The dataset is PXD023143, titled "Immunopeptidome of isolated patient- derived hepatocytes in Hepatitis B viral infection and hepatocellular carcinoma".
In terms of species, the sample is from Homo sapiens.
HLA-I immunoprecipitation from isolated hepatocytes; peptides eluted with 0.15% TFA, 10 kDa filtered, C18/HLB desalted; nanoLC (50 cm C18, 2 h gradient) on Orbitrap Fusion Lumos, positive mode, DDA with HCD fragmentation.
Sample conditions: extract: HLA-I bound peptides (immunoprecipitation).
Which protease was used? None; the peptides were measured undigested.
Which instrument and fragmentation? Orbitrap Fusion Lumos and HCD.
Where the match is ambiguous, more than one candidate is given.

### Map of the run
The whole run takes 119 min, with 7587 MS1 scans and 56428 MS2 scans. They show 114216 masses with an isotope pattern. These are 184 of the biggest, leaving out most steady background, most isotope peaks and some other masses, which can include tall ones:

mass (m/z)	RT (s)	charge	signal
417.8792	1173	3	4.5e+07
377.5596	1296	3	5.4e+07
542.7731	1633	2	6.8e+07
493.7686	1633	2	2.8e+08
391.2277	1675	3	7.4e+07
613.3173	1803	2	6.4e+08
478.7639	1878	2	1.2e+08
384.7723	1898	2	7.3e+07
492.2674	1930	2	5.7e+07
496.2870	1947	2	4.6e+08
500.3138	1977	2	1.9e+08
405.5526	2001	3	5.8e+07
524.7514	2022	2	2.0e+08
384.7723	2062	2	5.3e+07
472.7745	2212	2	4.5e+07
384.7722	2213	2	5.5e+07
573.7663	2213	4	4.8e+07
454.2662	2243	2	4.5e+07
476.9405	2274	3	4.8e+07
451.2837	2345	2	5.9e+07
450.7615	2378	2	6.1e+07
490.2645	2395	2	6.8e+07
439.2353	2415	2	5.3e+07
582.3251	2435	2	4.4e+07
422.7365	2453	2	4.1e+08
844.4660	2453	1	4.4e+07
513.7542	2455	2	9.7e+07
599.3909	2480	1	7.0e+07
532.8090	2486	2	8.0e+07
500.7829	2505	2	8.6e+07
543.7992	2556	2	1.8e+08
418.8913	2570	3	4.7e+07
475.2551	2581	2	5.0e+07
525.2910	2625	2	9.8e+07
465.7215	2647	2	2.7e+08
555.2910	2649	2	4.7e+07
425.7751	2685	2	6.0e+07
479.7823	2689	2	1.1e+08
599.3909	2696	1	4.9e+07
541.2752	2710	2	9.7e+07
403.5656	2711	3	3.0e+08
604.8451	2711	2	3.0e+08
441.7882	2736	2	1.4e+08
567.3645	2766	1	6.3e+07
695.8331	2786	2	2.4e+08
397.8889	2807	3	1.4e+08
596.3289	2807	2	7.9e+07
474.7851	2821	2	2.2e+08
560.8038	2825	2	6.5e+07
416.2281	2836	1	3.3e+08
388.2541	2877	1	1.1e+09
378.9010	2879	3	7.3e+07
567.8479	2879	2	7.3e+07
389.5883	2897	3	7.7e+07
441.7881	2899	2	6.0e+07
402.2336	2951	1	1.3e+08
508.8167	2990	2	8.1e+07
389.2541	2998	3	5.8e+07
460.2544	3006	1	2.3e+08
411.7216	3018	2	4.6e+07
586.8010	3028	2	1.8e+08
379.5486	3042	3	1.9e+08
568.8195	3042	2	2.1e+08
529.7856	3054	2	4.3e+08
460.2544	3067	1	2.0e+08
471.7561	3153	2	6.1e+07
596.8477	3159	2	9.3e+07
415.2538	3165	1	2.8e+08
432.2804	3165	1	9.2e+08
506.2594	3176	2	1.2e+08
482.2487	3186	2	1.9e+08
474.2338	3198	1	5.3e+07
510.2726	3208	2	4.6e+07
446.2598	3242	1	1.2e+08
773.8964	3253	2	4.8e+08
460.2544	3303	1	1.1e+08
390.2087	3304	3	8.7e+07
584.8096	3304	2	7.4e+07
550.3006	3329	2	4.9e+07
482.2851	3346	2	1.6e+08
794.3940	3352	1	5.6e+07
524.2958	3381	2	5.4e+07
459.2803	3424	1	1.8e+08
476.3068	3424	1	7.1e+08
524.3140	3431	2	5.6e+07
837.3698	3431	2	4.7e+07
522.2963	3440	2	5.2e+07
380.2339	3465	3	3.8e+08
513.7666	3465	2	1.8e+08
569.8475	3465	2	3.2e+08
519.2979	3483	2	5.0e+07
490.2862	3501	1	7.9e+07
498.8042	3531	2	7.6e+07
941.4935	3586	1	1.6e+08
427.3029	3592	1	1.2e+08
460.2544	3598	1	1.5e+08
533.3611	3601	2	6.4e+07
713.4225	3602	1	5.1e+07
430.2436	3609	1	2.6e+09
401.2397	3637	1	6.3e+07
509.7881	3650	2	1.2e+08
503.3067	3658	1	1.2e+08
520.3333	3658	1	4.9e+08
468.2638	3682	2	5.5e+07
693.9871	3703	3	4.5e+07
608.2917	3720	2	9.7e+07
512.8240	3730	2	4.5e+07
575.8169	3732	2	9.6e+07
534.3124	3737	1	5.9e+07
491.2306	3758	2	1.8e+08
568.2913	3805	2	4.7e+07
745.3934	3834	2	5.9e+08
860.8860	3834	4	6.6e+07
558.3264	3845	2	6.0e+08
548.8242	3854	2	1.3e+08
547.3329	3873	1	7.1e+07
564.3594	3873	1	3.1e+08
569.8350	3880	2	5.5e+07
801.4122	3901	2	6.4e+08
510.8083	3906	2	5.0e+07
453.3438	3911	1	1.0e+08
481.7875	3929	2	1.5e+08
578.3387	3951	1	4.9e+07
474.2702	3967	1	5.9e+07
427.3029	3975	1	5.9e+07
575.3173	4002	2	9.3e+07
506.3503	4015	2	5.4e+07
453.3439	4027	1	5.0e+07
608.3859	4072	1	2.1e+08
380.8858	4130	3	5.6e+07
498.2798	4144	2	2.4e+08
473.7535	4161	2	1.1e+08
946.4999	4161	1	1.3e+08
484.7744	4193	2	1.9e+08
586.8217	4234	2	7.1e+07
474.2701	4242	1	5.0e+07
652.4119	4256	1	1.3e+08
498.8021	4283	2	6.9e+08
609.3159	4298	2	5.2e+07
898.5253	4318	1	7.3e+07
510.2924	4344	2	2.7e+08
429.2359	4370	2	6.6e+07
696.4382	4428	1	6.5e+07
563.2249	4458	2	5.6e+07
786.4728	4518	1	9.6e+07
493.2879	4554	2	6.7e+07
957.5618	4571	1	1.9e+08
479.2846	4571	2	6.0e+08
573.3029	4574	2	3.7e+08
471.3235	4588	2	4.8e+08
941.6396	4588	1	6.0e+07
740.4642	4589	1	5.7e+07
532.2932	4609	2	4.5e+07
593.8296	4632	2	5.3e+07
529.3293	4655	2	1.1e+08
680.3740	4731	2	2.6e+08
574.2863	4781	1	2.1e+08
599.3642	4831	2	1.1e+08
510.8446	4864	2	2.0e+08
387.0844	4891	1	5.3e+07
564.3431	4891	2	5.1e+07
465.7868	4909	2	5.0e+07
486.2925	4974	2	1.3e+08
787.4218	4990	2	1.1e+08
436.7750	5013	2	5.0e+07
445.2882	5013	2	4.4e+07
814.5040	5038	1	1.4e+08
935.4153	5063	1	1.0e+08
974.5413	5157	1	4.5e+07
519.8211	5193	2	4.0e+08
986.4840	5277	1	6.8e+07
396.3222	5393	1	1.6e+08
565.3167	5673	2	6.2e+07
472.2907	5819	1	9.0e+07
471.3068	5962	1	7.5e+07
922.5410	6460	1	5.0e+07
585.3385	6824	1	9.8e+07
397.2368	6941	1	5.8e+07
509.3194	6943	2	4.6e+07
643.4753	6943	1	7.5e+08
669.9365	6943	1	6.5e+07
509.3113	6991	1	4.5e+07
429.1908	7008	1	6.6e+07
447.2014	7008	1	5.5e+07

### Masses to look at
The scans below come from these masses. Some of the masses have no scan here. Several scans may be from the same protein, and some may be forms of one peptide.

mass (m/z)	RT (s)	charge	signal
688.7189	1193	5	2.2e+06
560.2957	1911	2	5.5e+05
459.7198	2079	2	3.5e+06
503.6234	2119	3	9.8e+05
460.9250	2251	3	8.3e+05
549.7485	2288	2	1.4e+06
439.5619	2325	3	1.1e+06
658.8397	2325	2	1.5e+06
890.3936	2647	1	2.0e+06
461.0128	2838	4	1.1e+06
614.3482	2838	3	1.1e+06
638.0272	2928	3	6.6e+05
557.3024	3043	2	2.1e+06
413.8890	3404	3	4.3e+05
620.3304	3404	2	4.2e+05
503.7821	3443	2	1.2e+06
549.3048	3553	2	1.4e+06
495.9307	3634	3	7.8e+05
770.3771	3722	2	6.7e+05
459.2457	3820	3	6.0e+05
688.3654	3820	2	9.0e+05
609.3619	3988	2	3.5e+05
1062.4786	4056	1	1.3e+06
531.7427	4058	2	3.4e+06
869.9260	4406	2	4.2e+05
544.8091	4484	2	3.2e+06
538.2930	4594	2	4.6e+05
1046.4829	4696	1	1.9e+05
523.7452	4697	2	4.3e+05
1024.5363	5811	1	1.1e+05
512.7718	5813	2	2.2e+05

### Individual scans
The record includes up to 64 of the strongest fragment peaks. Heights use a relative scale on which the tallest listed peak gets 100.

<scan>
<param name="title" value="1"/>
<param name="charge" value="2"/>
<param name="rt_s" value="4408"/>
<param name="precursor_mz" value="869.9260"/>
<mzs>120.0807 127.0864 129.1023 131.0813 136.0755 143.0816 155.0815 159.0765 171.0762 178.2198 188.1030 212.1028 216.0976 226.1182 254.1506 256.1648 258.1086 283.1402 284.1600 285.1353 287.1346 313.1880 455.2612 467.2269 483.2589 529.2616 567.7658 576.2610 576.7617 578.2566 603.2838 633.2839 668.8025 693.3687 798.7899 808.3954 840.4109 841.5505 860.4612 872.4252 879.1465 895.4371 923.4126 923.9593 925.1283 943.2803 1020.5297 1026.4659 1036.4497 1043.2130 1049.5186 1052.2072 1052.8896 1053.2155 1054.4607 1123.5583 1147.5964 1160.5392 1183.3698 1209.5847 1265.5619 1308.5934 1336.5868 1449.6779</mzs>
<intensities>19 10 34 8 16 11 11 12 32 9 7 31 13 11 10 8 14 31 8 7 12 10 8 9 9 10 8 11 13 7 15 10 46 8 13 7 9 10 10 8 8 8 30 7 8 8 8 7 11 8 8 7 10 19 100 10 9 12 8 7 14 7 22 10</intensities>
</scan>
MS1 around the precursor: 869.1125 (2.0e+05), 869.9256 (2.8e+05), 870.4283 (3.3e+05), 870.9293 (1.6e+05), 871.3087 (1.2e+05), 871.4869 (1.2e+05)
Peak annotations:
ion	m/z
b2 +TN	216.10
b3 +A	287.13
b7	693.37
b8 +D	808.40
b9 +D	923.41
b10 +M	1054.46
b11++ +P	576.26
b12 +N	1265.56
b12++	633.28
b13 +A	1336.59
b13++	668.80
b14 +L	1449.68
b10-H2O	1036.45
a2	188.10
a10	1026.47
a13	1308.59
internal PNA	283.14
internal PNALS	483.26
b11++ 13C	576.76
Rank 1: TNAVAHVDDMPNALSAL - secure

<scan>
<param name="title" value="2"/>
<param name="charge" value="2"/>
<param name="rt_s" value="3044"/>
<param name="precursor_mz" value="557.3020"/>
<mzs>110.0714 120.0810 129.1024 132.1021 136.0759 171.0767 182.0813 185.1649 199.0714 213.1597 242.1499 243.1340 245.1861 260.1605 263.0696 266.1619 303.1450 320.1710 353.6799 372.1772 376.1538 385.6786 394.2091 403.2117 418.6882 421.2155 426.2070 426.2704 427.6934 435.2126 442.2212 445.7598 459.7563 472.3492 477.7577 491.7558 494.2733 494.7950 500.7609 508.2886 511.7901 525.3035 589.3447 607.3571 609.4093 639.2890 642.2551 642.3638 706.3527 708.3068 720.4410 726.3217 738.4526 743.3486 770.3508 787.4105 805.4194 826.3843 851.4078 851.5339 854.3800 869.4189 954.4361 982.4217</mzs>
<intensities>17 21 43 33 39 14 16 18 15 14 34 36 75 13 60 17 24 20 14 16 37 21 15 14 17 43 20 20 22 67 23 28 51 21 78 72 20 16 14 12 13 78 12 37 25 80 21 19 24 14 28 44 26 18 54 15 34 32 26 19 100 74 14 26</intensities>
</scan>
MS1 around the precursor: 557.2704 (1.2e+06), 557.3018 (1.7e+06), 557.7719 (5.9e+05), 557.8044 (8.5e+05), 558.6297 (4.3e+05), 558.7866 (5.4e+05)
Peak annotations:
ion	m/z
y1 +L	132.10
y2 +L	245.19
y4 +KV	472.35
y5 +H	609.41
y6 +E	738.45
y7 +L	851.53
y7++	426.27
b2 +M[+15.9949]D	263.07
b3 +L	376.15
b5 +EH	642.26
b6 +K	770.35
b6++	385.68
b7 +V	869.42
b7++	435.21
b8++ +L	491.76
y6-H2O	720.44
b2-CH4SO	199.07
b6-CH4SO	706.35
b7-CH4SO	805.42
b7-H2O	851.41
b7-H2O++	426.21
p-CH4SO++	525.30
internal EHKV	494.27
internal LEHK	508.29
H immonium	110.07
Rank 1: M[+15.9949]DLEHKVLL - secure

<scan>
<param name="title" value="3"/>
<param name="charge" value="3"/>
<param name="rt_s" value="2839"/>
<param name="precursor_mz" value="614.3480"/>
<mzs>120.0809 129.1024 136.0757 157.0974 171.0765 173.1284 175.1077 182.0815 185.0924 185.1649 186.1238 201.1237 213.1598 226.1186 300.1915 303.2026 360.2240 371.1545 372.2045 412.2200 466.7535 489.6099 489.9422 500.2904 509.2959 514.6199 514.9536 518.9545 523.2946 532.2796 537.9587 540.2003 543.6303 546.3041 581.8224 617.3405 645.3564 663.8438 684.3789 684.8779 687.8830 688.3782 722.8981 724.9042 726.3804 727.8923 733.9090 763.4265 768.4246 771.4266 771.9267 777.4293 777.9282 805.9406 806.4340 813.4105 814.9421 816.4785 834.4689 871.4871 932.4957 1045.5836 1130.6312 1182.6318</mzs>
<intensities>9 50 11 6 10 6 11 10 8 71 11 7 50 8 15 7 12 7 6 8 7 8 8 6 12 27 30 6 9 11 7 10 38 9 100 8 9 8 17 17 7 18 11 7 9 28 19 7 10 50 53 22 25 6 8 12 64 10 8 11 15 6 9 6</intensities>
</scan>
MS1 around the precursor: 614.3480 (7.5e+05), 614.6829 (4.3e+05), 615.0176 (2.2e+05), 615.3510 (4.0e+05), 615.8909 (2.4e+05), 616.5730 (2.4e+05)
Peak annotations:
ion	m/z
y2 +VG	175.11
y3 +K	303.20
y4 +G	360.22
y5 +W	546.30
y6 +A	617.34
y7 +A	688.38
y8 +K	816.48
y11 +TNV	1130.63
y14++ +ADK	722.90
y15++ +P	771.43
y15+++	514.62
y16++ +S	814.94
y16+++	543.63
y17++ +L	871.49
b2 +VL	213.16
b3 +S	300.19
y2-H2O	157.10
y16-H2O++	805.94
y16-NH3++	806.43
a2	185.16
internal SPAD	371.15
internal WGK	372.20
internal PADK	412.22
y15+++ 13C	514.95
y15++ 13C	771.93
Rank 1: VLSPADKTNVKAAWGKVG - secure

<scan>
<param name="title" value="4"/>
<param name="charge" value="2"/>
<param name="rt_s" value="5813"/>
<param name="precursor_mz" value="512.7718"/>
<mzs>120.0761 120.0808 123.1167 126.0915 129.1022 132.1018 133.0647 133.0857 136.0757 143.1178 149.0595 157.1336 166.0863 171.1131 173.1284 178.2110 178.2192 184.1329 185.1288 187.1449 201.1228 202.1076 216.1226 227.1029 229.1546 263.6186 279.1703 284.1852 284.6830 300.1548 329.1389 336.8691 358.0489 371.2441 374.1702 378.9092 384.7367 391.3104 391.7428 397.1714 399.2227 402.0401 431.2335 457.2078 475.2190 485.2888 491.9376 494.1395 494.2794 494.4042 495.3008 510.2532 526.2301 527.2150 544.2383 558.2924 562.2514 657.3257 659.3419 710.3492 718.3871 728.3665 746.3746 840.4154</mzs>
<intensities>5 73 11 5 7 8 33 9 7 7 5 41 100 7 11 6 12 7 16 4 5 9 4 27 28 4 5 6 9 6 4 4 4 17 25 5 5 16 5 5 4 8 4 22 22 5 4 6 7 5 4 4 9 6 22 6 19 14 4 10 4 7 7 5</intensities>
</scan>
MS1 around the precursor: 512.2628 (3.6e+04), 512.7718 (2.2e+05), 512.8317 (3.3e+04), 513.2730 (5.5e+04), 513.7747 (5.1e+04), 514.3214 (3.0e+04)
Peak annotations:
ion	m/z
y1 +F	166.09
y2 +I	279.17
y7	840.42
b2 +AL	185.13
b5 +PEF	558.29
b6 +T	659.34
b7 +S	746.37
b7-H2O	728.37
a2	157.13
internal PEF	374.17
internal PEFT	475.22
internal PEFTS	562.25
F immonium	120.08
Rank 1: ALPEFTSIF - secure

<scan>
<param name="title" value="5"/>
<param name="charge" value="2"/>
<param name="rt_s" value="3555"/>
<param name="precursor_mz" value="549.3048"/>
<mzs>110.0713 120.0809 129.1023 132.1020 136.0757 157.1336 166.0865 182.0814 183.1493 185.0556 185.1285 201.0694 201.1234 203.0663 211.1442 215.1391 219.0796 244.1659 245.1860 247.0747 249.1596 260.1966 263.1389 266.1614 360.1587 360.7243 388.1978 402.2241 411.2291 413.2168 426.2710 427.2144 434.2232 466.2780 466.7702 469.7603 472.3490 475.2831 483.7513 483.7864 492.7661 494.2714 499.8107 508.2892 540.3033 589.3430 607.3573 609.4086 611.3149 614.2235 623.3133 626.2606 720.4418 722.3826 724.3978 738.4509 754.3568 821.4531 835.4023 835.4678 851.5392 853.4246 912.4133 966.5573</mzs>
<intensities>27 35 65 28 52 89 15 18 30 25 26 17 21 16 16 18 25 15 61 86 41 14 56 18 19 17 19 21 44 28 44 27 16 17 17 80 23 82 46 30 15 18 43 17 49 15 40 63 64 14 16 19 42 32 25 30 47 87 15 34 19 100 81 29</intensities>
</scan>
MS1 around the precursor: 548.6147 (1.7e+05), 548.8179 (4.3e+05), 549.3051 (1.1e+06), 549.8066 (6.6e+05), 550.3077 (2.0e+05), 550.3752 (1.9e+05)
Compared with scan 2, the neutral mass is about 15.99 Da lighter. The peaks in common include that scan's y1, y2, y4, y5, y6, y7 and y7++. Shifted by that mass: scan 2's b2 to 247.07, b3 to 360.16, b5 to 626.26, b6 to 754.36, b7 to 853.42.
Peak annotations:
ion	m/z
y1 +L	132.10
y2 +L	245.19
y4 +KV	472.35
y5 +H	609.41
y6 +E	738.45
y7 +L	851.54
y7++	426.27
y8 +D	966.56
y8++	483.79
b2 +MD	247.07
b3 +L	360.16
b5 +EH	626.26
b6 +K	754.36
b7 +V	853.42
b7++	427.21
y6-H2O	720.44
y6-H2O++	360.72
a2	219.08
p-H2O++	540.30
internal EHKV	494.27
internal LEHK	508.29
H immonium	110.07
Rank 1: MDLEHKVLL - secure

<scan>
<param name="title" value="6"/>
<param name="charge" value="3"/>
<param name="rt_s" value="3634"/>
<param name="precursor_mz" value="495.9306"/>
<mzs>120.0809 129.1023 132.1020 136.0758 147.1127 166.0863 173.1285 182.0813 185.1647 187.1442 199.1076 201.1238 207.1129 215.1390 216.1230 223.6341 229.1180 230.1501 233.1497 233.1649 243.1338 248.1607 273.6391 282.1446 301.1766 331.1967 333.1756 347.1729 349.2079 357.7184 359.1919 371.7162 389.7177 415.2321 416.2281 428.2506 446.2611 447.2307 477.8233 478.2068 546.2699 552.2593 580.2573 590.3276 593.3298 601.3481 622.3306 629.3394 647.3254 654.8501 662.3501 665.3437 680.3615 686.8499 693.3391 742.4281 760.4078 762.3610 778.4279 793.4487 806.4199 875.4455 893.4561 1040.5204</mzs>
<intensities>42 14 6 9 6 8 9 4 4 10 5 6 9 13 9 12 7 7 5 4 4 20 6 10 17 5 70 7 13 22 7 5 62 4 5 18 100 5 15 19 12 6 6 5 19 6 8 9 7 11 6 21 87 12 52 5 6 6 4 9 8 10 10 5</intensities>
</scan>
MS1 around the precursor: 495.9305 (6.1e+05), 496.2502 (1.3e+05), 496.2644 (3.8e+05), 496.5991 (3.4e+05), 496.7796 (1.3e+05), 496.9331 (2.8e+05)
Peak annotations:
ion	m/z
y1 +K	147.11
y2 +T	248.16
y3 +T	349.21
y4 +P	446.26
y4++	223.63
y5 +F	593.33
y6 +S	680.36
y7 +L	793.45
y10++ +RM[+15.9949]F	622.33
y11++ +E	686.85
b2 +LE	243.13
b4 +RM[+15.9949]	546.27
b4++	273.64
b5 +F	693.34
b5++	347.17
b6 +L	806.42
b7 +S	893.46
b7++	447.23
b8 +F	1040.52
y1-H2O	129.10
y2-H2O	230.15
y3-H2O	331.20
y4-H2O	428.25
y6-H2O	662.35
y10-CH4SO++	590.33
y11-CH4SO++	654.85
b5-CH4SO	629.34
b6-CH4SO	742.43
b7-H2O	875.45
a2	215.14
a5	665.34
a6	778.43
internal LS-CO	173.13
internal PT	199.11
internal LS	201.12
internal ERM[+15.9949]F	580.26
F immonium	120.08
Rank 1: LERM[+15.9949]FLSFPTTK - secure

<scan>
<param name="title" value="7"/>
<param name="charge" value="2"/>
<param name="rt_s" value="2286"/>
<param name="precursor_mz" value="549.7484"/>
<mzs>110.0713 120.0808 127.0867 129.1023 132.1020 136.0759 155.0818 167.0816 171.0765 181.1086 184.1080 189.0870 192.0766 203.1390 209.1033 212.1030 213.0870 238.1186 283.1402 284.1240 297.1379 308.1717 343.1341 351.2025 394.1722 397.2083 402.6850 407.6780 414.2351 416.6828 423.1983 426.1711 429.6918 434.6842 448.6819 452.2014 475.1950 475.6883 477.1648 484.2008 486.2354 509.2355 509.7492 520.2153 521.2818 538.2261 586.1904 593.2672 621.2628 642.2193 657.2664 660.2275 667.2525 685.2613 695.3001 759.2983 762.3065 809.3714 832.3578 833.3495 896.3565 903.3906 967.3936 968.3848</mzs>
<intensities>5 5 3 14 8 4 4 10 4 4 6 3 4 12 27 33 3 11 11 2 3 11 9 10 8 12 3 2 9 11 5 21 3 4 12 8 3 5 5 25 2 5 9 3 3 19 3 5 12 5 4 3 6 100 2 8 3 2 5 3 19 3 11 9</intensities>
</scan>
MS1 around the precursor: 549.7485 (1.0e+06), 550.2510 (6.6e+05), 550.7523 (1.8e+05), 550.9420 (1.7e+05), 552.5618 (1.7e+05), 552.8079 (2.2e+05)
Peak annotations:
ion	m/z
y1 +L	132.10
y2 +A	203.14
y4 +PN	414.24
b2 +AH	209.10
b3 +V	308.17
b4 +D	423.20
b5 +D	538.23
b6 +M[+15.9949]	685.26
b6++	343.13
b8 +PN	896.36
b8++	448.68
b9 +A	967.39
b9++	484.20
y4-NH3	397.21
b5-H2O	520.22
b6-CH4SO	621.26
b6-H2O	667.25
b8-CH4SO	832.36
b9-CH4SO	903.39
b9-H2O++	475.20
b9-NH3++	475.69
a2	181.11
a6	657.27
internal PN-CO	184.11
internal PN	212.10
internal PNA	283.14
internal VDDM[+15.9949]	477.16
H immonium	110.07
Rank 1: AHVDDM[+15.9949]PNAL - secure

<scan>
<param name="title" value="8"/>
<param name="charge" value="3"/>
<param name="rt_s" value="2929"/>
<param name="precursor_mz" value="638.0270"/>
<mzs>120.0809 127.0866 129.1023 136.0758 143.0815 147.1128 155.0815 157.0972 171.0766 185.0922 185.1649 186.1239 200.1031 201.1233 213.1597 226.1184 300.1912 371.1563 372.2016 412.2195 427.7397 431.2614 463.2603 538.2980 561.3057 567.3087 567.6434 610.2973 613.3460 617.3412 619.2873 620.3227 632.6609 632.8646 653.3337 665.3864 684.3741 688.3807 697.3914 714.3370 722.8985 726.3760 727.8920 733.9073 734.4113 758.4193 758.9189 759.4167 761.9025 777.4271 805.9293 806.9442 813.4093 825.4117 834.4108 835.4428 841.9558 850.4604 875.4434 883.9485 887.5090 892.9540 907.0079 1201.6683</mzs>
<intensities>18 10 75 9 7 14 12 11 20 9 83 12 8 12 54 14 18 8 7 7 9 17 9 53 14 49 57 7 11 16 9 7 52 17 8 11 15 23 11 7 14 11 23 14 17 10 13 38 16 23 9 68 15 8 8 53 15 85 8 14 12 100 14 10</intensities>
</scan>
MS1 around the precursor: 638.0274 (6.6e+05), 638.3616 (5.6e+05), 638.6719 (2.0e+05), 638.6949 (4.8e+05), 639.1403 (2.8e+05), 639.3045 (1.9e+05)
Relative to scan 3, this peptide measures about 71.04 Da heavier. Shared peaks include scan 3's b2 and b3. Shifted by that mass: that scan's y4 to 431.26 (y5 here), y5 to 617.34 (y6 here), y6 to 688.38 (y7 here), y7 to 759.42 (y8 here), y8 to 887.51 (y9 here).
Peak annotations:
ion	m/z
y5	431.26
y6 +W	617.34
y7 +A	688.38
y8 +A	759.42
y9 +K	887.51
y12 +TNV	1201.67
y13++ +K	665.39
y14++ +D	722.90
y15++ +A	758.42
y16++ +P	806.94
y16+++	538.30
y17++ +S	850.46
y17+++	567.31
y18++ +L	907.01
b2 +VL	213.16
b3 +S	300.19
a2	185.16
internal SPAD	371.16
internal WGK	372.20
internal PADK	412.22
y17+++ 13C	567.64
y15++ 13C	758.92
Rank 1: VLSPADKTNVKAAWGKVGA - secure

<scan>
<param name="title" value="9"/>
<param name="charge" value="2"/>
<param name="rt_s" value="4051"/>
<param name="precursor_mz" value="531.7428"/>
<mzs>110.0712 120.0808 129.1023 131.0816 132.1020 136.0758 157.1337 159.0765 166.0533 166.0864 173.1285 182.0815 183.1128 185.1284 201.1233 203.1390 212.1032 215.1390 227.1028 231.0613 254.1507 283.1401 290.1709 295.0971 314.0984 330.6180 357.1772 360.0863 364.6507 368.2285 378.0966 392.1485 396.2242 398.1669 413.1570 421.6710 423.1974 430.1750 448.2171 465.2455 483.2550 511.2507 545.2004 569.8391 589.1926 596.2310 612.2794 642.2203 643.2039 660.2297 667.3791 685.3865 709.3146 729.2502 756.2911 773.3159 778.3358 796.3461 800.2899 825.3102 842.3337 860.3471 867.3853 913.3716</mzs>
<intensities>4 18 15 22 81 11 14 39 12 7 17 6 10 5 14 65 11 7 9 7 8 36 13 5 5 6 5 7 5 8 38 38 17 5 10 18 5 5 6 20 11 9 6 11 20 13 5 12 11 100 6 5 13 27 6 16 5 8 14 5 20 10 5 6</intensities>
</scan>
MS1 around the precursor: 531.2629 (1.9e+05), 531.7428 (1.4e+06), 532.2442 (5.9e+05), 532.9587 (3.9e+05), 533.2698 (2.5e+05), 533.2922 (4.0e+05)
Compared with scan 1, this peptide measures about 676.37 Da lighter. Shifted by that mass: that scan's b10 to 378.10 (b3 here), b12 to 589.19 (b5 here), b13 to 660.23 (b6 here), b14 to 773.32 (b7 here).
Peak annotations:
ion	m/z
y1 +L	132.10
y2 +A	203.14
y3 +S	290.17
y7	685.39
b2 +DD	231.06
b3 +M[+15.9949]	378.10
b5 +PN	589.19
b6 +A	660.23
b7 +L	773.32
b8 +S	860.35
y2-H2O	185.13
y7-H2O	667.38
b3-CH4SO	314.10
b3-H2O	360.09
b6-CH4SO	596.23
b6-H2O	642.22
b6-NH3	643.20
b7-CH4SO	709.31
b7-NH3	756.29
b8-CH4SO	796.35
b8-H2O	842.33
b9-CH4SO	867.39
b9-H2O	913.37
internal SA-CO	131.08
internal SA	159.08
internal LS-CO	173.13
internal LS-H2O	183.11
internal LS	201.12
internal PN	212.10
internal PNA	283.14
internal PNAL	396.22
internal M[+15.9949]PNA	430.18
internal PNALS	483.26
Rank 1: DDM[+15.9949]PNALSAL - secure

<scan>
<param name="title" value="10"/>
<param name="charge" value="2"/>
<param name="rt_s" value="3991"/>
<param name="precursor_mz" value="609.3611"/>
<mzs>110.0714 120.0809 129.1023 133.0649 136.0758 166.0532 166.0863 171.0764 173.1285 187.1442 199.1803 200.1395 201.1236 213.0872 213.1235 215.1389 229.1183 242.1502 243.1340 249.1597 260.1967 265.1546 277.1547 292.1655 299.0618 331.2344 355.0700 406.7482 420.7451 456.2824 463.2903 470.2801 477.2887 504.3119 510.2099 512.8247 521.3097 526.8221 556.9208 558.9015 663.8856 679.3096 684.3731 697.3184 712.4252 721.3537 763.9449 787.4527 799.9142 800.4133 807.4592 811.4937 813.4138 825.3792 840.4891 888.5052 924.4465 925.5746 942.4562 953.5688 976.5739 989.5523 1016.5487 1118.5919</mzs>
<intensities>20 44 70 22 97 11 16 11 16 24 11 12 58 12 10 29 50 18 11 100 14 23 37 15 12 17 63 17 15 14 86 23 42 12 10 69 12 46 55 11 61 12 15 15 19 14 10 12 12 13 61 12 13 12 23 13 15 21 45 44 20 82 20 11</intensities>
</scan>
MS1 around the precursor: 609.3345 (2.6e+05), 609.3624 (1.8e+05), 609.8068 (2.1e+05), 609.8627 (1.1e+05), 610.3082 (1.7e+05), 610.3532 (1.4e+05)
Peak annotations:
ion	m/z
y1 +F	166.09
y2 +V	265.15
y7	976.57
b2 +LQ	242.15
b6	840.49
b6++	420.75
b7 +I	953.57
b7++	477.29
b8++ +V	526.82
a7	925.57
F immonium	120.08
Rank 1: LQKRQWIVF - secure
Another precursor seems to contribute: VETTEDLVAKL (2+), giving b2 229.12, y2 260.20, y3 331.23, y7 787.45, y8 888.51, y9 989.55, y10 1118.59

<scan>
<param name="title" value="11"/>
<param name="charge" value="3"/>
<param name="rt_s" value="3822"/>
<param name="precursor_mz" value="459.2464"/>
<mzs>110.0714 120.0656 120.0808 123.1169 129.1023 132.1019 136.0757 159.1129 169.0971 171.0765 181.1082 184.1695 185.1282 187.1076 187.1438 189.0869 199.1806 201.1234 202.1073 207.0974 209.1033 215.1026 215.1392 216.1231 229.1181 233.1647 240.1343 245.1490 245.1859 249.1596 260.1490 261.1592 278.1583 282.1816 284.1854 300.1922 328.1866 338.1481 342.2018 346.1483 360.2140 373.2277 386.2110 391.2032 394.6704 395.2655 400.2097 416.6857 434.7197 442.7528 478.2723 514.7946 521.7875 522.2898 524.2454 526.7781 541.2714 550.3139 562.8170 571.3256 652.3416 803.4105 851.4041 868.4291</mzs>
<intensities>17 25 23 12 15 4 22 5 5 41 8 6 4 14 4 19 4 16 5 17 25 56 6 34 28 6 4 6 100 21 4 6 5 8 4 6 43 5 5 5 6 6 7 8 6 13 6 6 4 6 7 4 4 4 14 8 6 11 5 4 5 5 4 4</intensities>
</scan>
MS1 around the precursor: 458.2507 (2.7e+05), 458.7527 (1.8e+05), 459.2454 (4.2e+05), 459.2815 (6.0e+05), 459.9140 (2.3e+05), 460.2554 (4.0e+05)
Peak annotations:
ion	m/z
y1 +T	120.07
y2 +S	207.10
b2 +HA	209.10
b5 +SLD	524.25
b6 +K	652.34
b7++ +F	400.21
y2-H2O	189.09
b10-H2O++	526.78
a2	181.11
H immonium	110.07
F immonium	120.08
Rank 1: HASLDKFLASVST - secure

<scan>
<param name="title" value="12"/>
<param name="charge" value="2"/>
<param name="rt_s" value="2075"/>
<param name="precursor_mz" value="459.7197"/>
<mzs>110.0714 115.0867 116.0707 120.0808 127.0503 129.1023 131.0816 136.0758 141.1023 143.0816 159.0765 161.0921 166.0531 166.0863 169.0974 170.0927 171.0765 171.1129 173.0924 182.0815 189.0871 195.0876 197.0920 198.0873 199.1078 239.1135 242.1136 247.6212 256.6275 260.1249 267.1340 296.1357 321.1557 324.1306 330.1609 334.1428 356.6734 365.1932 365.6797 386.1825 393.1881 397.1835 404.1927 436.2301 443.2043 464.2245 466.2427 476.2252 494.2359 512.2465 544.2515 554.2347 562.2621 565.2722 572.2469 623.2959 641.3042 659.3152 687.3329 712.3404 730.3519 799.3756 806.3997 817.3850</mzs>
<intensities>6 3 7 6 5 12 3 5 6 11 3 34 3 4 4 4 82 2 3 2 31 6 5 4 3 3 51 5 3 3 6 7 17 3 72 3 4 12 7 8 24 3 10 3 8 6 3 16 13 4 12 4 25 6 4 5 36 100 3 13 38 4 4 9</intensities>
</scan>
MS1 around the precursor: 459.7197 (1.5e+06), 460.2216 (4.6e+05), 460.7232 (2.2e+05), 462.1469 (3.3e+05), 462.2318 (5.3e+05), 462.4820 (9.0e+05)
Peak annotations:
ion	m/z
y1 +F	166.09
y2 +T	267.13
y3 +H	404.19
y5 +TG	562.26
y6 +P	659.32
y6++	330.16
y7 +A	730.35
y7++	365.68
y8 +S	817.39
b2 +TS	189.09
b3 +A	260.12
y3-H2O	386.18
y4-H2O	443.20
y5-H2O	544.25
y6-H2O	641.30
y6-H2O++	321.16
y7-H2O	712.34
y7-H2O++	356.67
y8-H2O	799.38
b2-H2O	171.08
b3-H2O	242.11
a2	161.09
internal SA-CO	131.08
internal AP-CO	141.10
internal SA	159.08
internal AP	169.10
internal PT-CO	171.11
internal GH	195.09
internal PT	199.11
internal HT	239.11
internal TGH	296.14
internal PTGH	393.19
internal TGHT	397.18
internal PTGHT	494.24
H immonium	110.07
F immonium	120.08
Rank 1: TSAPTGHTF - secure

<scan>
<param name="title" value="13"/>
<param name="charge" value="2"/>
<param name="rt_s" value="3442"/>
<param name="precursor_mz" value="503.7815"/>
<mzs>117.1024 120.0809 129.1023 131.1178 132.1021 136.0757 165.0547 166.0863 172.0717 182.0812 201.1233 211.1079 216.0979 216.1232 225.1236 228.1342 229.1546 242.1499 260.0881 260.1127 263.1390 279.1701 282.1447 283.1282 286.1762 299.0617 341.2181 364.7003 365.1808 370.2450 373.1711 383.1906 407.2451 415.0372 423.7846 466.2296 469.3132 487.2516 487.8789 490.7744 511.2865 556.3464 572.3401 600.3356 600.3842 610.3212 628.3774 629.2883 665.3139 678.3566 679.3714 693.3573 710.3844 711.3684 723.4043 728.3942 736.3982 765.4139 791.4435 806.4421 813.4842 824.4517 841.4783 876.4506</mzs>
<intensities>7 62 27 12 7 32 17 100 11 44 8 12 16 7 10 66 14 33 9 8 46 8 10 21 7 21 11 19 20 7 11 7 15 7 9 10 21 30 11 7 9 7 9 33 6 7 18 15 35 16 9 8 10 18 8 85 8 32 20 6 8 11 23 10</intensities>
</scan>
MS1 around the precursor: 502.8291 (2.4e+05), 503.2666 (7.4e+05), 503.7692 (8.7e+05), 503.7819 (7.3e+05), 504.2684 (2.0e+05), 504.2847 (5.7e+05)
Peak annotations:
ion	m/z
y1 +F	166.09
y2 +I	279.17
y7	765.41
b2 +LQ	242.15
b3 +K	370.25
b4 +V	469.31
b5 +S	556.35
b7 +GD	728.39
b7++	364.70
b8 +I	841.48
y8-NH3	876.45
b2-NH3	225.12
b7-H2O	710.38
b7-NH3	711.37
b8-NH3	824.45
a8	813.48
internal SGD	260.09
internal SGDI	373.17
F immonium	120.08
Rank 1: LQKVSGDIF - probable; else LQKETQIF - outside chance
More than one sequence is compatible with the scan.

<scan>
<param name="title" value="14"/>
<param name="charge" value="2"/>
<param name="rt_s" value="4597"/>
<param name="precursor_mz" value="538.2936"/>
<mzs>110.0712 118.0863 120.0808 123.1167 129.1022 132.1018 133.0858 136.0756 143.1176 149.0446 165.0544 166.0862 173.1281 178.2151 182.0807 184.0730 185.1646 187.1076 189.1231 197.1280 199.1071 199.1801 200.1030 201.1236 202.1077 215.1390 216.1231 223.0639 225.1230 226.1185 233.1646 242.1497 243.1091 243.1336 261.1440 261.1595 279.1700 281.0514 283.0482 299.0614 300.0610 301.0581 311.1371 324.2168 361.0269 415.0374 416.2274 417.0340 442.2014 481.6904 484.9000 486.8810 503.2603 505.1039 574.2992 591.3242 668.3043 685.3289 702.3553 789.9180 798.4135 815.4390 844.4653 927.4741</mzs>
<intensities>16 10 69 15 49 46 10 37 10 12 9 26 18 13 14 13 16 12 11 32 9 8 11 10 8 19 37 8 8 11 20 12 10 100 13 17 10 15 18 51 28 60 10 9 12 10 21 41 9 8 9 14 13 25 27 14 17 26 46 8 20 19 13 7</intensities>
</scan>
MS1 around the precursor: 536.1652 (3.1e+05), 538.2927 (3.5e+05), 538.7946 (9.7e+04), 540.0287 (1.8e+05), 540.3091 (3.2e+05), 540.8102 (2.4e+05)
Peak annotations:
ion	m/z
y1 +L	132.10
y2 +E	261.14
b2 +FL	261.16
b4 +NQ	503.26
b5 +A	574.30
b6 +Q	702.36
b7 +I	815.44
y2-H2O	243.13
b6-NH3	685.33
b7-NH3	798.41
a2	233.16
internal NQAQ	442.20
F immonium	120.08
Rank 1: FLNQAQIEL - secure

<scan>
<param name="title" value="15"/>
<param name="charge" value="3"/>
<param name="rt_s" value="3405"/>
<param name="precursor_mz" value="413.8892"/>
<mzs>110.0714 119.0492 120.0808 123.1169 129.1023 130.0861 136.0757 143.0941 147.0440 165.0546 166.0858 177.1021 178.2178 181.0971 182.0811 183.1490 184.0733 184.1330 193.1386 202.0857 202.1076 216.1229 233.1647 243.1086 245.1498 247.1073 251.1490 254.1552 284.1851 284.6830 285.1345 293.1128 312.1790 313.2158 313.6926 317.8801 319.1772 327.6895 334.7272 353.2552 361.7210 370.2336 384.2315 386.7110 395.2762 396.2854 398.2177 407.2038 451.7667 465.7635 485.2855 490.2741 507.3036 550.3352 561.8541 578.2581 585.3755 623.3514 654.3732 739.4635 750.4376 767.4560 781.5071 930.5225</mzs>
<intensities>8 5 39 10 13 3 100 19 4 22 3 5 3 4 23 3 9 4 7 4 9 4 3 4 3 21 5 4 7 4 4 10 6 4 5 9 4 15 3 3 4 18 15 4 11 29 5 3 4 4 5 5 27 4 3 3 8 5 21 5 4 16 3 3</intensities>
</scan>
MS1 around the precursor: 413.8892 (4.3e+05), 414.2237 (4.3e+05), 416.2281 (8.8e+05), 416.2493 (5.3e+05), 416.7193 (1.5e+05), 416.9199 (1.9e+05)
Peak annotations:
ion	m/z
y1 +Y	182.08
b4	507.30
b4++	254.16
b5 +F	654.37
b5++	327.69
b6 +L	767.46
b6++	384.23
b7 +Y	930.52
b7++	465.76
y2-NH3	293.11
b2-H2O++	120.08
b4-NH3	490.27
b4-H2O++	245.15
b5-NH3++	319.18
a6	739.46
internal IH	251.15
internal HF	285.13
internal IHF	398.22
H immonium	110.07
Y immonium	136.08
Rank 1: KQIHFLYQY - secure

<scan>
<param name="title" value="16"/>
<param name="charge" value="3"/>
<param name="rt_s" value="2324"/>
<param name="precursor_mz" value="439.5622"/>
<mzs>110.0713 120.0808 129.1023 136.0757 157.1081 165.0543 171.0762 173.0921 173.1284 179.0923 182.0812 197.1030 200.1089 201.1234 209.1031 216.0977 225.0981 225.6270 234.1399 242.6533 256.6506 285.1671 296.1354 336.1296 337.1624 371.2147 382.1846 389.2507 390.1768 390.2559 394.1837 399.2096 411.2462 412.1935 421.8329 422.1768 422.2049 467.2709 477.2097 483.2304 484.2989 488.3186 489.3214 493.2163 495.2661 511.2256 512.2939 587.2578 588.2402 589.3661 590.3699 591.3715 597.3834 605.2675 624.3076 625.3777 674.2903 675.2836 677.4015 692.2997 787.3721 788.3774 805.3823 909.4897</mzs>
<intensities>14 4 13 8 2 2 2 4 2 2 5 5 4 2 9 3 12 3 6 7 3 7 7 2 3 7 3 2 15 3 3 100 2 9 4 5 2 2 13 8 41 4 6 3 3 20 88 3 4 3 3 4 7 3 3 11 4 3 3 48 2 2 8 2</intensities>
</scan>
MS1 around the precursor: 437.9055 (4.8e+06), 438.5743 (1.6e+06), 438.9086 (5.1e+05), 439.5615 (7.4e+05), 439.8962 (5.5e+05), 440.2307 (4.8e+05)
Peak annotations:
ion	m/z
y1 +Y	182.08
y3 +HA	390.18
y4 +S	477.21
y5 +Q	605.27
y6 +S	692.30
y7 +L	805.38
b2 +RQ	285.17
b3 +N	399.21
b3++	200.11
b4 +L	512.29
b4++	256.65
b5 +L	625.38
y5-H2O	587.26
y5-NH3	588.24
y6-H2O	674.29
y7-H2O	787.37
b3-NH3	382.18
b4-NH3	495.27
b8-H2O	909.49
a3	371.21
a4	484.30
a5	597.38
internal LS-CO	173.13
internal SH-CO	197.10
internal LS	201.12
internal HA	209.10
internal SQ	216.10
internal SH	225.10
internal SHA	296.14
H immonium	110.07
Y immonium	136.08
Rank 1: RQNLLSQSHAY - secure

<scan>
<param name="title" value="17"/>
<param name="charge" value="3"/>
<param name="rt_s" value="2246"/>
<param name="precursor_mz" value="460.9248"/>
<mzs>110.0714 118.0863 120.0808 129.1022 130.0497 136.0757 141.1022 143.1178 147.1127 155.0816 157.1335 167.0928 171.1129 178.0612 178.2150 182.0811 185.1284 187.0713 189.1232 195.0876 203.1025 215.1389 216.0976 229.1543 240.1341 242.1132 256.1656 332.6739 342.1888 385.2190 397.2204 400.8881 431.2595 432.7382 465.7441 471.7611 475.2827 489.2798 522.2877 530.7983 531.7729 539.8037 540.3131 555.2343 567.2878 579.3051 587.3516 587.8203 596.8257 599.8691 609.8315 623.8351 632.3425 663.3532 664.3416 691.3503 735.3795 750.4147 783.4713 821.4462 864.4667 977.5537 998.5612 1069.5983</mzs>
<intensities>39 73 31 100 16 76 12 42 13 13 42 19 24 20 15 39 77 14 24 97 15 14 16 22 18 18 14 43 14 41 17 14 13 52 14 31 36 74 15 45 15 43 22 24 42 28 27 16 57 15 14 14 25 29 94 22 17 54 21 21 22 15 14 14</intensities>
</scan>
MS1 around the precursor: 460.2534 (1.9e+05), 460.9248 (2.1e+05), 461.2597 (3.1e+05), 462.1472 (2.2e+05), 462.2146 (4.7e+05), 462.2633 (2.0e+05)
Peak annotations:
ion	m/z
y1 +V	118.09
y2 +A	189.12
b2 +GH	195.09
b8++	397.22
b9 +A	864.47
b9++	432.74
b10 +L	977.55
b10++	489.28
b11++ +T	539.80
b12++ +N	596.83
b13++ +A	632.34
y2-H2O	171.11
b11-H2O++	530.80
b12-H2O++	587.82
b13-NH3++	623.84
a2	167.09
H immonium	110.07
Rank 1: GHGKKVADALTNAV - secure

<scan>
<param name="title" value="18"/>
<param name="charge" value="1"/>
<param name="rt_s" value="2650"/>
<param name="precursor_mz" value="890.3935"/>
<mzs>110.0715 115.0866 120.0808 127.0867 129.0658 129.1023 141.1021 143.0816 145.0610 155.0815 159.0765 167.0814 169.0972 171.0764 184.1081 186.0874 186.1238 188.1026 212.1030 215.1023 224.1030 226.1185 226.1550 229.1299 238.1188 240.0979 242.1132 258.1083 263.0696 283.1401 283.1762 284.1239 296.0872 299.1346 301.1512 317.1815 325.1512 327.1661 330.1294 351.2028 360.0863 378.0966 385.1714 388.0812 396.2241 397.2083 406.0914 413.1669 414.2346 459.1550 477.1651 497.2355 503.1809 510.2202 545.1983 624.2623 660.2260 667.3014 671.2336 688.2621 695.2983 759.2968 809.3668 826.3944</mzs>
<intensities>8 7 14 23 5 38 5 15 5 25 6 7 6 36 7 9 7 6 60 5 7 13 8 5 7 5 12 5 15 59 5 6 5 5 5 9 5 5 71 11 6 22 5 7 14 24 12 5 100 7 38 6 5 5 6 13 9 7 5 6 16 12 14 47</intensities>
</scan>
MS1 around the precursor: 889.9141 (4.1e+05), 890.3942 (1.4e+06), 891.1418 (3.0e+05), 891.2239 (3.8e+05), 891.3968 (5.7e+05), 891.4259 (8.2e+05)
Compared with scan 7, the neutral mass is about 208.10 Da lighter. Shared peaks include that scan's y4. Moved by the same mass: scan 7's b4 to 215.10 (b2 here), b5 to 330.13 (b3 here), b6 to 477.17 (b4 here), b8 to 688.26 (b6 here), b9 to 759.30 (b7 here).
Peak annotations:
ion	m/z
y3 +NAL	317.18
y4 +P	414.23
b2 +VD	215.10
b3 +D	330.13
b4 +M[+15.9949]	477.17
b6 +PN	688.26
b7 +A	759.30
y4-H2O	396.22
y4-NH3	397.21
b4-CH4SO	413.17
b4-H2O	459.16
b5-CH4SO	510.22
b6-CH4SO	624.26
b6-NH3	671.23
b7-CH4SO	695.30
p-CH4SO	826.39
internal PNA	283.14
internal DDM[+15.9949]	378.10
Rank 1: VDDM[+15.9949]PNAL - secure

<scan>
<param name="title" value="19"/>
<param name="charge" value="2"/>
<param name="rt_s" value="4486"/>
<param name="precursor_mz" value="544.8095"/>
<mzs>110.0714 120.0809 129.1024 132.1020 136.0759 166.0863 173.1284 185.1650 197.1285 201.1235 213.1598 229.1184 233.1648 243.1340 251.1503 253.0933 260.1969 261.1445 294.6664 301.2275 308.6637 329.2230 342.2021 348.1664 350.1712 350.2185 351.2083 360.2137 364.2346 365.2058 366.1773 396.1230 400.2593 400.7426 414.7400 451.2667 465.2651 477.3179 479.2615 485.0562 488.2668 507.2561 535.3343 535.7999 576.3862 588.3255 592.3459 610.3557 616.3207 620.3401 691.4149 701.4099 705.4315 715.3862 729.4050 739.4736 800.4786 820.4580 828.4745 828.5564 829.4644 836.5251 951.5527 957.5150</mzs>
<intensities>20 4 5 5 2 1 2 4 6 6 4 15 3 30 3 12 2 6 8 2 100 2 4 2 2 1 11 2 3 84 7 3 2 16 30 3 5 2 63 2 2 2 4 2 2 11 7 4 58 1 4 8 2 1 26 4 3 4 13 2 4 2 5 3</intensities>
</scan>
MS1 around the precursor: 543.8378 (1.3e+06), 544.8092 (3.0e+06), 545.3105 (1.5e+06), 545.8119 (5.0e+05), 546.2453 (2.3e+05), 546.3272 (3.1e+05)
Peak annotations:
ion	m/z
y1 +L	132.10
y2 +E	261.14
y3 +V	360.21
y5 +HL	610.36
y7 +IL	836.53
y8 +D	951.55
b2 +HD	253.09
b3 +I	366.18
b4 +L	479.26
b5 +H	616.32
b5++	308.66
b6 +L	729.41
b6++	365.21
b7 +V	828.47
b7++	414.74
b8 +E	957.52
y2-H2O	243.13
y3-H2O	342.20
y5-H2O	592.35
y6-H2O	705.43
b3-H2O	348.17
a4	451.27
a5	588.33
a6	701.41
a7	800.48
p-H2O++	535.80
internal LV-CO	185.17
internal DI-CO	201.12
internal LV	213.16
internal DI	229.12
internal LH	251.15
internal HLV	350.22
internal ILH	364.23
internal ILHL	477.32
H immonium	110.07
Rank 1: HDILHLVEL - secure

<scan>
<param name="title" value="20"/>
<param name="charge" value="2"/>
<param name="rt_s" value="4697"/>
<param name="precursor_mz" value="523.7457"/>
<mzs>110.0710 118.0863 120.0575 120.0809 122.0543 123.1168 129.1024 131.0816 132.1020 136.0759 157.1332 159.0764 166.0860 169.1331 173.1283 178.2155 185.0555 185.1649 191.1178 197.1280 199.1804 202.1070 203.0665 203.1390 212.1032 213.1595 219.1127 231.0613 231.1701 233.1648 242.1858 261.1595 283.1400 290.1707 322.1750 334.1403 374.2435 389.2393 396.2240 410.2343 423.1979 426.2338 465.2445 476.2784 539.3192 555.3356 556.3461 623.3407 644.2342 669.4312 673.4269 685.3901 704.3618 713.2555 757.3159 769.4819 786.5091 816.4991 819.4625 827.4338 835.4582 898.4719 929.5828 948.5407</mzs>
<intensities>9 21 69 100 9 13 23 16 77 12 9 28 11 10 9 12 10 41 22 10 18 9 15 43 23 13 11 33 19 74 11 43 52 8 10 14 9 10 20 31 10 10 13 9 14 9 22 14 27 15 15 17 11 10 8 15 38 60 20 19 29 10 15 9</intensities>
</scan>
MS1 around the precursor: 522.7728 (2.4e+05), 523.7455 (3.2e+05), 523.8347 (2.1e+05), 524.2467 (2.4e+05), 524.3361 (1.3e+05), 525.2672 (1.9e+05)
Against scan 9, this peptide measures about 15.99 Da lighter. Recurring here: scan 9's b2, y1, y2, y3 and y7. Moved by the same mass: that scan's b6 to 644.23, b7 to 757.32.
Peak annotations:
ion	m/z
y1 +L	132.10
y2 +A	203.14
y3 +S	290.17
y7	685.39
b2 +DD	231.06
b6	644.23
b7 +L	757.32
a2	203.07
Rank 1: DDMPNALSAL - secure

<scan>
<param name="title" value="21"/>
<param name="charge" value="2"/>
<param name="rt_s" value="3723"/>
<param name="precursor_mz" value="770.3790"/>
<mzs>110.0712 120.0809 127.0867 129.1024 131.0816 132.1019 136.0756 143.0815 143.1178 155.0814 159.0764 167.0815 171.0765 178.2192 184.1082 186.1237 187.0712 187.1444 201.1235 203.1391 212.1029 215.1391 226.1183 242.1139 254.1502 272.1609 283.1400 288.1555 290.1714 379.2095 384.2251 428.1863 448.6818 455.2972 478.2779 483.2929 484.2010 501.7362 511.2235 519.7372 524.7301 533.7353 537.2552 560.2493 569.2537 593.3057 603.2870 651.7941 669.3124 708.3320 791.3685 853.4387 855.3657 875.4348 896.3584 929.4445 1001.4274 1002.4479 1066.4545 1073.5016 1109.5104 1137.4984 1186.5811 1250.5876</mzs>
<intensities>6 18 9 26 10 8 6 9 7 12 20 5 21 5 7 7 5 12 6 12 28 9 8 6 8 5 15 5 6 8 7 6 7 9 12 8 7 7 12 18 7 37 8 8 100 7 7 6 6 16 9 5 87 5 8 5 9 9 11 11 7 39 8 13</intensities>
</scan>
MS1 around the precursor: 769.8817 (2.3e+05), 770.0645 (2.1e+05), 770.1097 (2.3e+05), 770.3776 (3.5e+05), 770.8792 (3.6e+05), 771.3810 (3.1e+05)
Compared with scan 7, the neutral mass is about 441.26 Da heavier. Recurring here: scan 7's y1 and y2. Moved by the same mass, divided by the ion's charge: that scan's b8++ to 669.31 (b13++ here).
Peak annotations:
ion	m/z
y1 +L	132.10
y2 +A	203.14
y3 +S	290.17
b4	379.21
b5 +V	478.28
b6 +D	593.31
b7 +D	708.33
b8 +M[+15.9949]	855.37
b8++	428.19
b10 +PN	1066.45
b10++	533.74
b11 +A	1137.50
b11++	569.25
b12 +L	1250.59
b13++ +S	669.31
y3-H2O	272.16
y9-H2O	929.44
b8-CH4SO	791.37
b10-H2O++	524.73
b11-CH4SO	1073.50
b11-H2O++	560.25
b12-CH4SO	1186.58
a2	143.12
a11	1109.51
internal SA-CO	131.08
internal SA	159.08
internal PN-CO	184.11
internal LS	201.12
internal PN	212.10
internal PNA	283.14
H immonium	110.07
Rank 1: AVAHVDDM[+15.9949]PNALSAL - secure

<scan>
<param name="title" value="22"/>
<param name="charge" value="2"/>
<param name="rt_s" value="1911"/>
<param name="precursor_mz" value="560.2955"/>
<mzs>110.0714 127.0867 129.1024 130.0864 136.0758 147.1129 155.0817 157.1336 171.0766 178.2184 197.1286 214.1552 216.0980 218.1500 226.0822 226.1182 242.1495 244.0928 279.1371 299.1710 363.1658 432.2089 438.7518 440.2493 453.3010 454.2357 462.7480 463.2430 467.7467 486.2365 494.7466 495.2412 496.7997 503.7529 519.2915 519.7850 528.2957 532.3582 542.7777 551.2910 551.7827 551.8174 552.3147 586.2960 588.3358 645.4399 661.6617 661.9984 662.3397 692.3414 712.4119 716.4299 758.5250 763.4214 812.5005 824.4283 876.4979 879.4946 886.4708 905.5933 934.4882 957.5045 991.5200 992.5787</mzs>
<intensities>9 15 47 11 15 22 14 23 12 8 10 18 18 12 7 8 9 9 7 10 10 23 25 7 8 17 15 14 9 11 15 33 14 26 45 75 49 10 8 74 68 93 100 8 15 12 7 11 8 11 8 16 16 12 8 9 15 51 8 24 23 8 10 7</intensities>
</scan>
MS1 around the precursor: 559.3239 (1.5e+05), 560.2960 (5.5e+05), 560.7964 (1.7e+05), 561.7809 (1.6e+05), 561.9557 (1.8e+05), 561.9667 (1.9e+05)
Peak annotations:
ion	m/z
y2 +M[+15.9949]L	279.14
y7	876.50
y7++	438.75
y8 +D	991.52
b2 +QD	244.09
b6	712.41
b8++ +EM[+15.9949]	494.75
y7-CH4SO	812.50
b2-H2O	226.08
b7-NH3	824.43
b8-NH3++	486.24
a2	216.10
p-CH4SO++	528.30
p-H2O++	551.29
p-NH3++	551.78
Rank 1: QDLARKEM[+15.9949]L - secure
Another precursor seems to contribute: QLYKEQLAK (2+), giving y1 147.11, y2 218.15, b2 242.15, y5 588.34, y6 716.43, y7 879.49, y8 992.58

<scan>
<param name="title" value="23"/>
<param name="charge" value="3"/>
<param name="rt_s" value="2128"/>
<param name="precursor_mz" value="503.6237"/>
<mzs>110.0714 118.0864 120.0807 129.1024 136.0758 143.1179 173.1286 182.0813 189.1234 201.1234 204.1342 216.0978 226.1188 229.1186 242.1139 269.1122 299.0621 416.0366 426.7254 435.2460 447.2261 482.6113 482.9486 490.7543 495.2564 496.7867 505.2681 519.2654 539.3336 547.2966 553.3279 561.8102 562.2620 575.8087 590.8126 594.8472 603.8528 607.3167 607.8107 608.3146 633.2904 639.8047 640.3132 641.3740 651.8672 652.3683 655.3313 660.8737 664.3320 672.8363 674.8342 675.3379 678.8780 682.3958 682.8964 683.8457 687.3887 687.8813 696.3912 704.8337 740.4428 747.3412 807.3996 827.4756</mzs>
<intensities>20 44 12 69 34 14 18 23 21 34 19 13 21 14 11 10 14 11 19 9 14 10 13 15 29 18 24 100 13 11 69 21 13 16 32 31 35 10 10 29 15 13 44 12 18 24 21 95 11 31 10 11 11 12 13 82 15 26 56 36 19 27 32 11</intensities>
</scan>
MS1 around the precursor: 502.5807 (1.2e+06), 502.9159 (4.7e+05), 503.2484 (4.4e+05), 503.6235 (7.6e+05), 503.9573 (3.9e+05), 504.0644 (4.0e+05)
Compared with scan 17, this peptide measures about 128.10 Da heavier. The peaks in common include that scan's y1 and y2. Moved by the same mass, divided by the ion's charge: that scan's b9++ to 496.79 (b10++ here), b10++ to 553.33 (b11++ here), b11++ to 603.85 (b12++ here), b12++ to 660.87 (b13++ here), b13++ to 696.39 (b14++ here).
Peak annotations:
ion	m/z
y1 +V	118.09
y2 +A	189.12
b10++	496.79
b11++ +L	553.33
b12++ +T	603.85
b13++ +N	660.87
b14++ +A	696.39
b12-H2O++	594.85
b13-H2O++	651.87
b14-H2O++	687.39
b14-NH3++	687.88
H immonium	110.07
b13-H2O++ 13C	652.37
Rank 1: KGHGKKVADALTNAV - probable

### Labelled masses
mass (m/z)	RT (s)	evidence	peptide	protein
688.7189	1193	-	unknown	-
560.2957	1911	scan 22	QDLARKEM[+15.9949]L	KIAA2013
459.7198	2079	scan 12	TSAPTGHTF	KIAA2013
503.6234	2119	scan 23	KGHGKKVADALTNAV	HBA1 (or a close relative)
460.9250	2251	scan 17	GHGKKVADALTNAV	HBA1 (or a close relative)
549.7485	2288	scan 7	AHVDDM[+15.9949]PNAL	HBA1 (or a close relative)
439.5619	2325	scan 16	RQNLLSQSHAY	SPTBN1
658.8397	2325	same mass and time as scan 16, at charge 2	RQNLLSQSHAY	SPTBN1
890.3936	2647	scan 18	VDDM[+15.9949]PNAL	HBA1 (or a close relative)
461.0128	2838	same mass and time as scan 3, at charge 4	VLSPADKTNVKAAWGKVG	HBA1 (or a close relative)
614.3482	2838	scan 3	VLSPADKTNVKAAWGKVG	HBA1 (or a close relative)
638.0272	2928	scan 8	VLSPADKTNVKAAWGKVGA	HBA1 (or a close relative)
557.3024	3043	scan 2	M[+15.9949]DLEHKVLL	CHD8 (or a close relative)
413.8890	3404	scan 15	KQIHFLYQY	DYNC1H1
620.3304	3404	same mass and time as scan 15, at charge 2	KQIHFLYQY	DYNC1H1
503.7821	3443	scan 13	LQKVSGDIF	WASHC1 (or a close relative)
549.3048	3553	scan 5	MDLEHKVLL	CHD8 (or a close relative)
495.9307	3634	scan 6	LERM[+15.9949]FLSFPTTK	HBA1 (or a close relative)
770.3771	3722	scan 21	AVAHVDDM[+15.9949]PNALSAL	HBA1 (or a close relative)
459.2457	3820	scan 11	HASLDKFLASVST	HBA1 (or a close relative)
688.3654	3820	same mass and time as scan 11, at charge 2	HASLDKFLASVST	HBA1 (or a close relative)
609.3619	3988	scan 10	LQKRQWIVF	DYNC1H1
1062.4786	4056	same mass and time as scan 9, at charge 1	DDM[+15.9949]PNALSAL	HBA1 (or a close relative)
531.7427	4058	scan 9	DDM[+15.9949]PNALSAL	HBA1 (or a close relative)
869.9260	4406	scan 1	TNAVAHVDDMPNALSAL	HBA1 (or a close relative)
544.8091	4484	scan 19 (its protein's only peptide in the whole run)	HDILHLVEL	NUDT18 (rests on one peptide)
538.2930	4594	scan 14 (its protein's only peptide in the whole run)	FLNQAQIEL	DYRK1B (rests on one peptide)
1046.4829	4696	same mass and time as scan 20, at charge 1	DDMPNALSAL	HBA1 (or a close relative)
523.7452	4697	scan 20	DDMPNALSAL	HBA1 (or a close relative)
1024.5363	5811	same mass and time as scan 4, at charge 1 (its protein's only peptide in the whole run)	ALPEFTSIF	KLF5 (rests on one peptide)
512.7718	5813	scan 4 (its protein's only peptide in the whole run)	ALPEFTSIF	KLF5 (rests on one peptide)

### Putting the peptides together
- Scans 1, 3, 6, 7, 8, 9, 11, 17, 18, 20, 21 and 23: 11 peptides of Hemoglobin subunit alpha (HBA1, P69905). These scans cover residues 2-20, 30-41, 57-84 and 123-135 of its 142 residues.
- Scans 10 and 15: 2 peptides of Cytoplasmic dynein 1 heavy chain 1 (DYNC1H1, Q14204). These scans cover residues 2295-2303 and 3819-3827 of its 4646 residues.
- Scans 12 and 22: 2 peptides of Uncharacterized protein KIAA2013 (KIAA2013, Q8IYS2). These scans cover residues 312-320 and 535-543 of its 634 residues.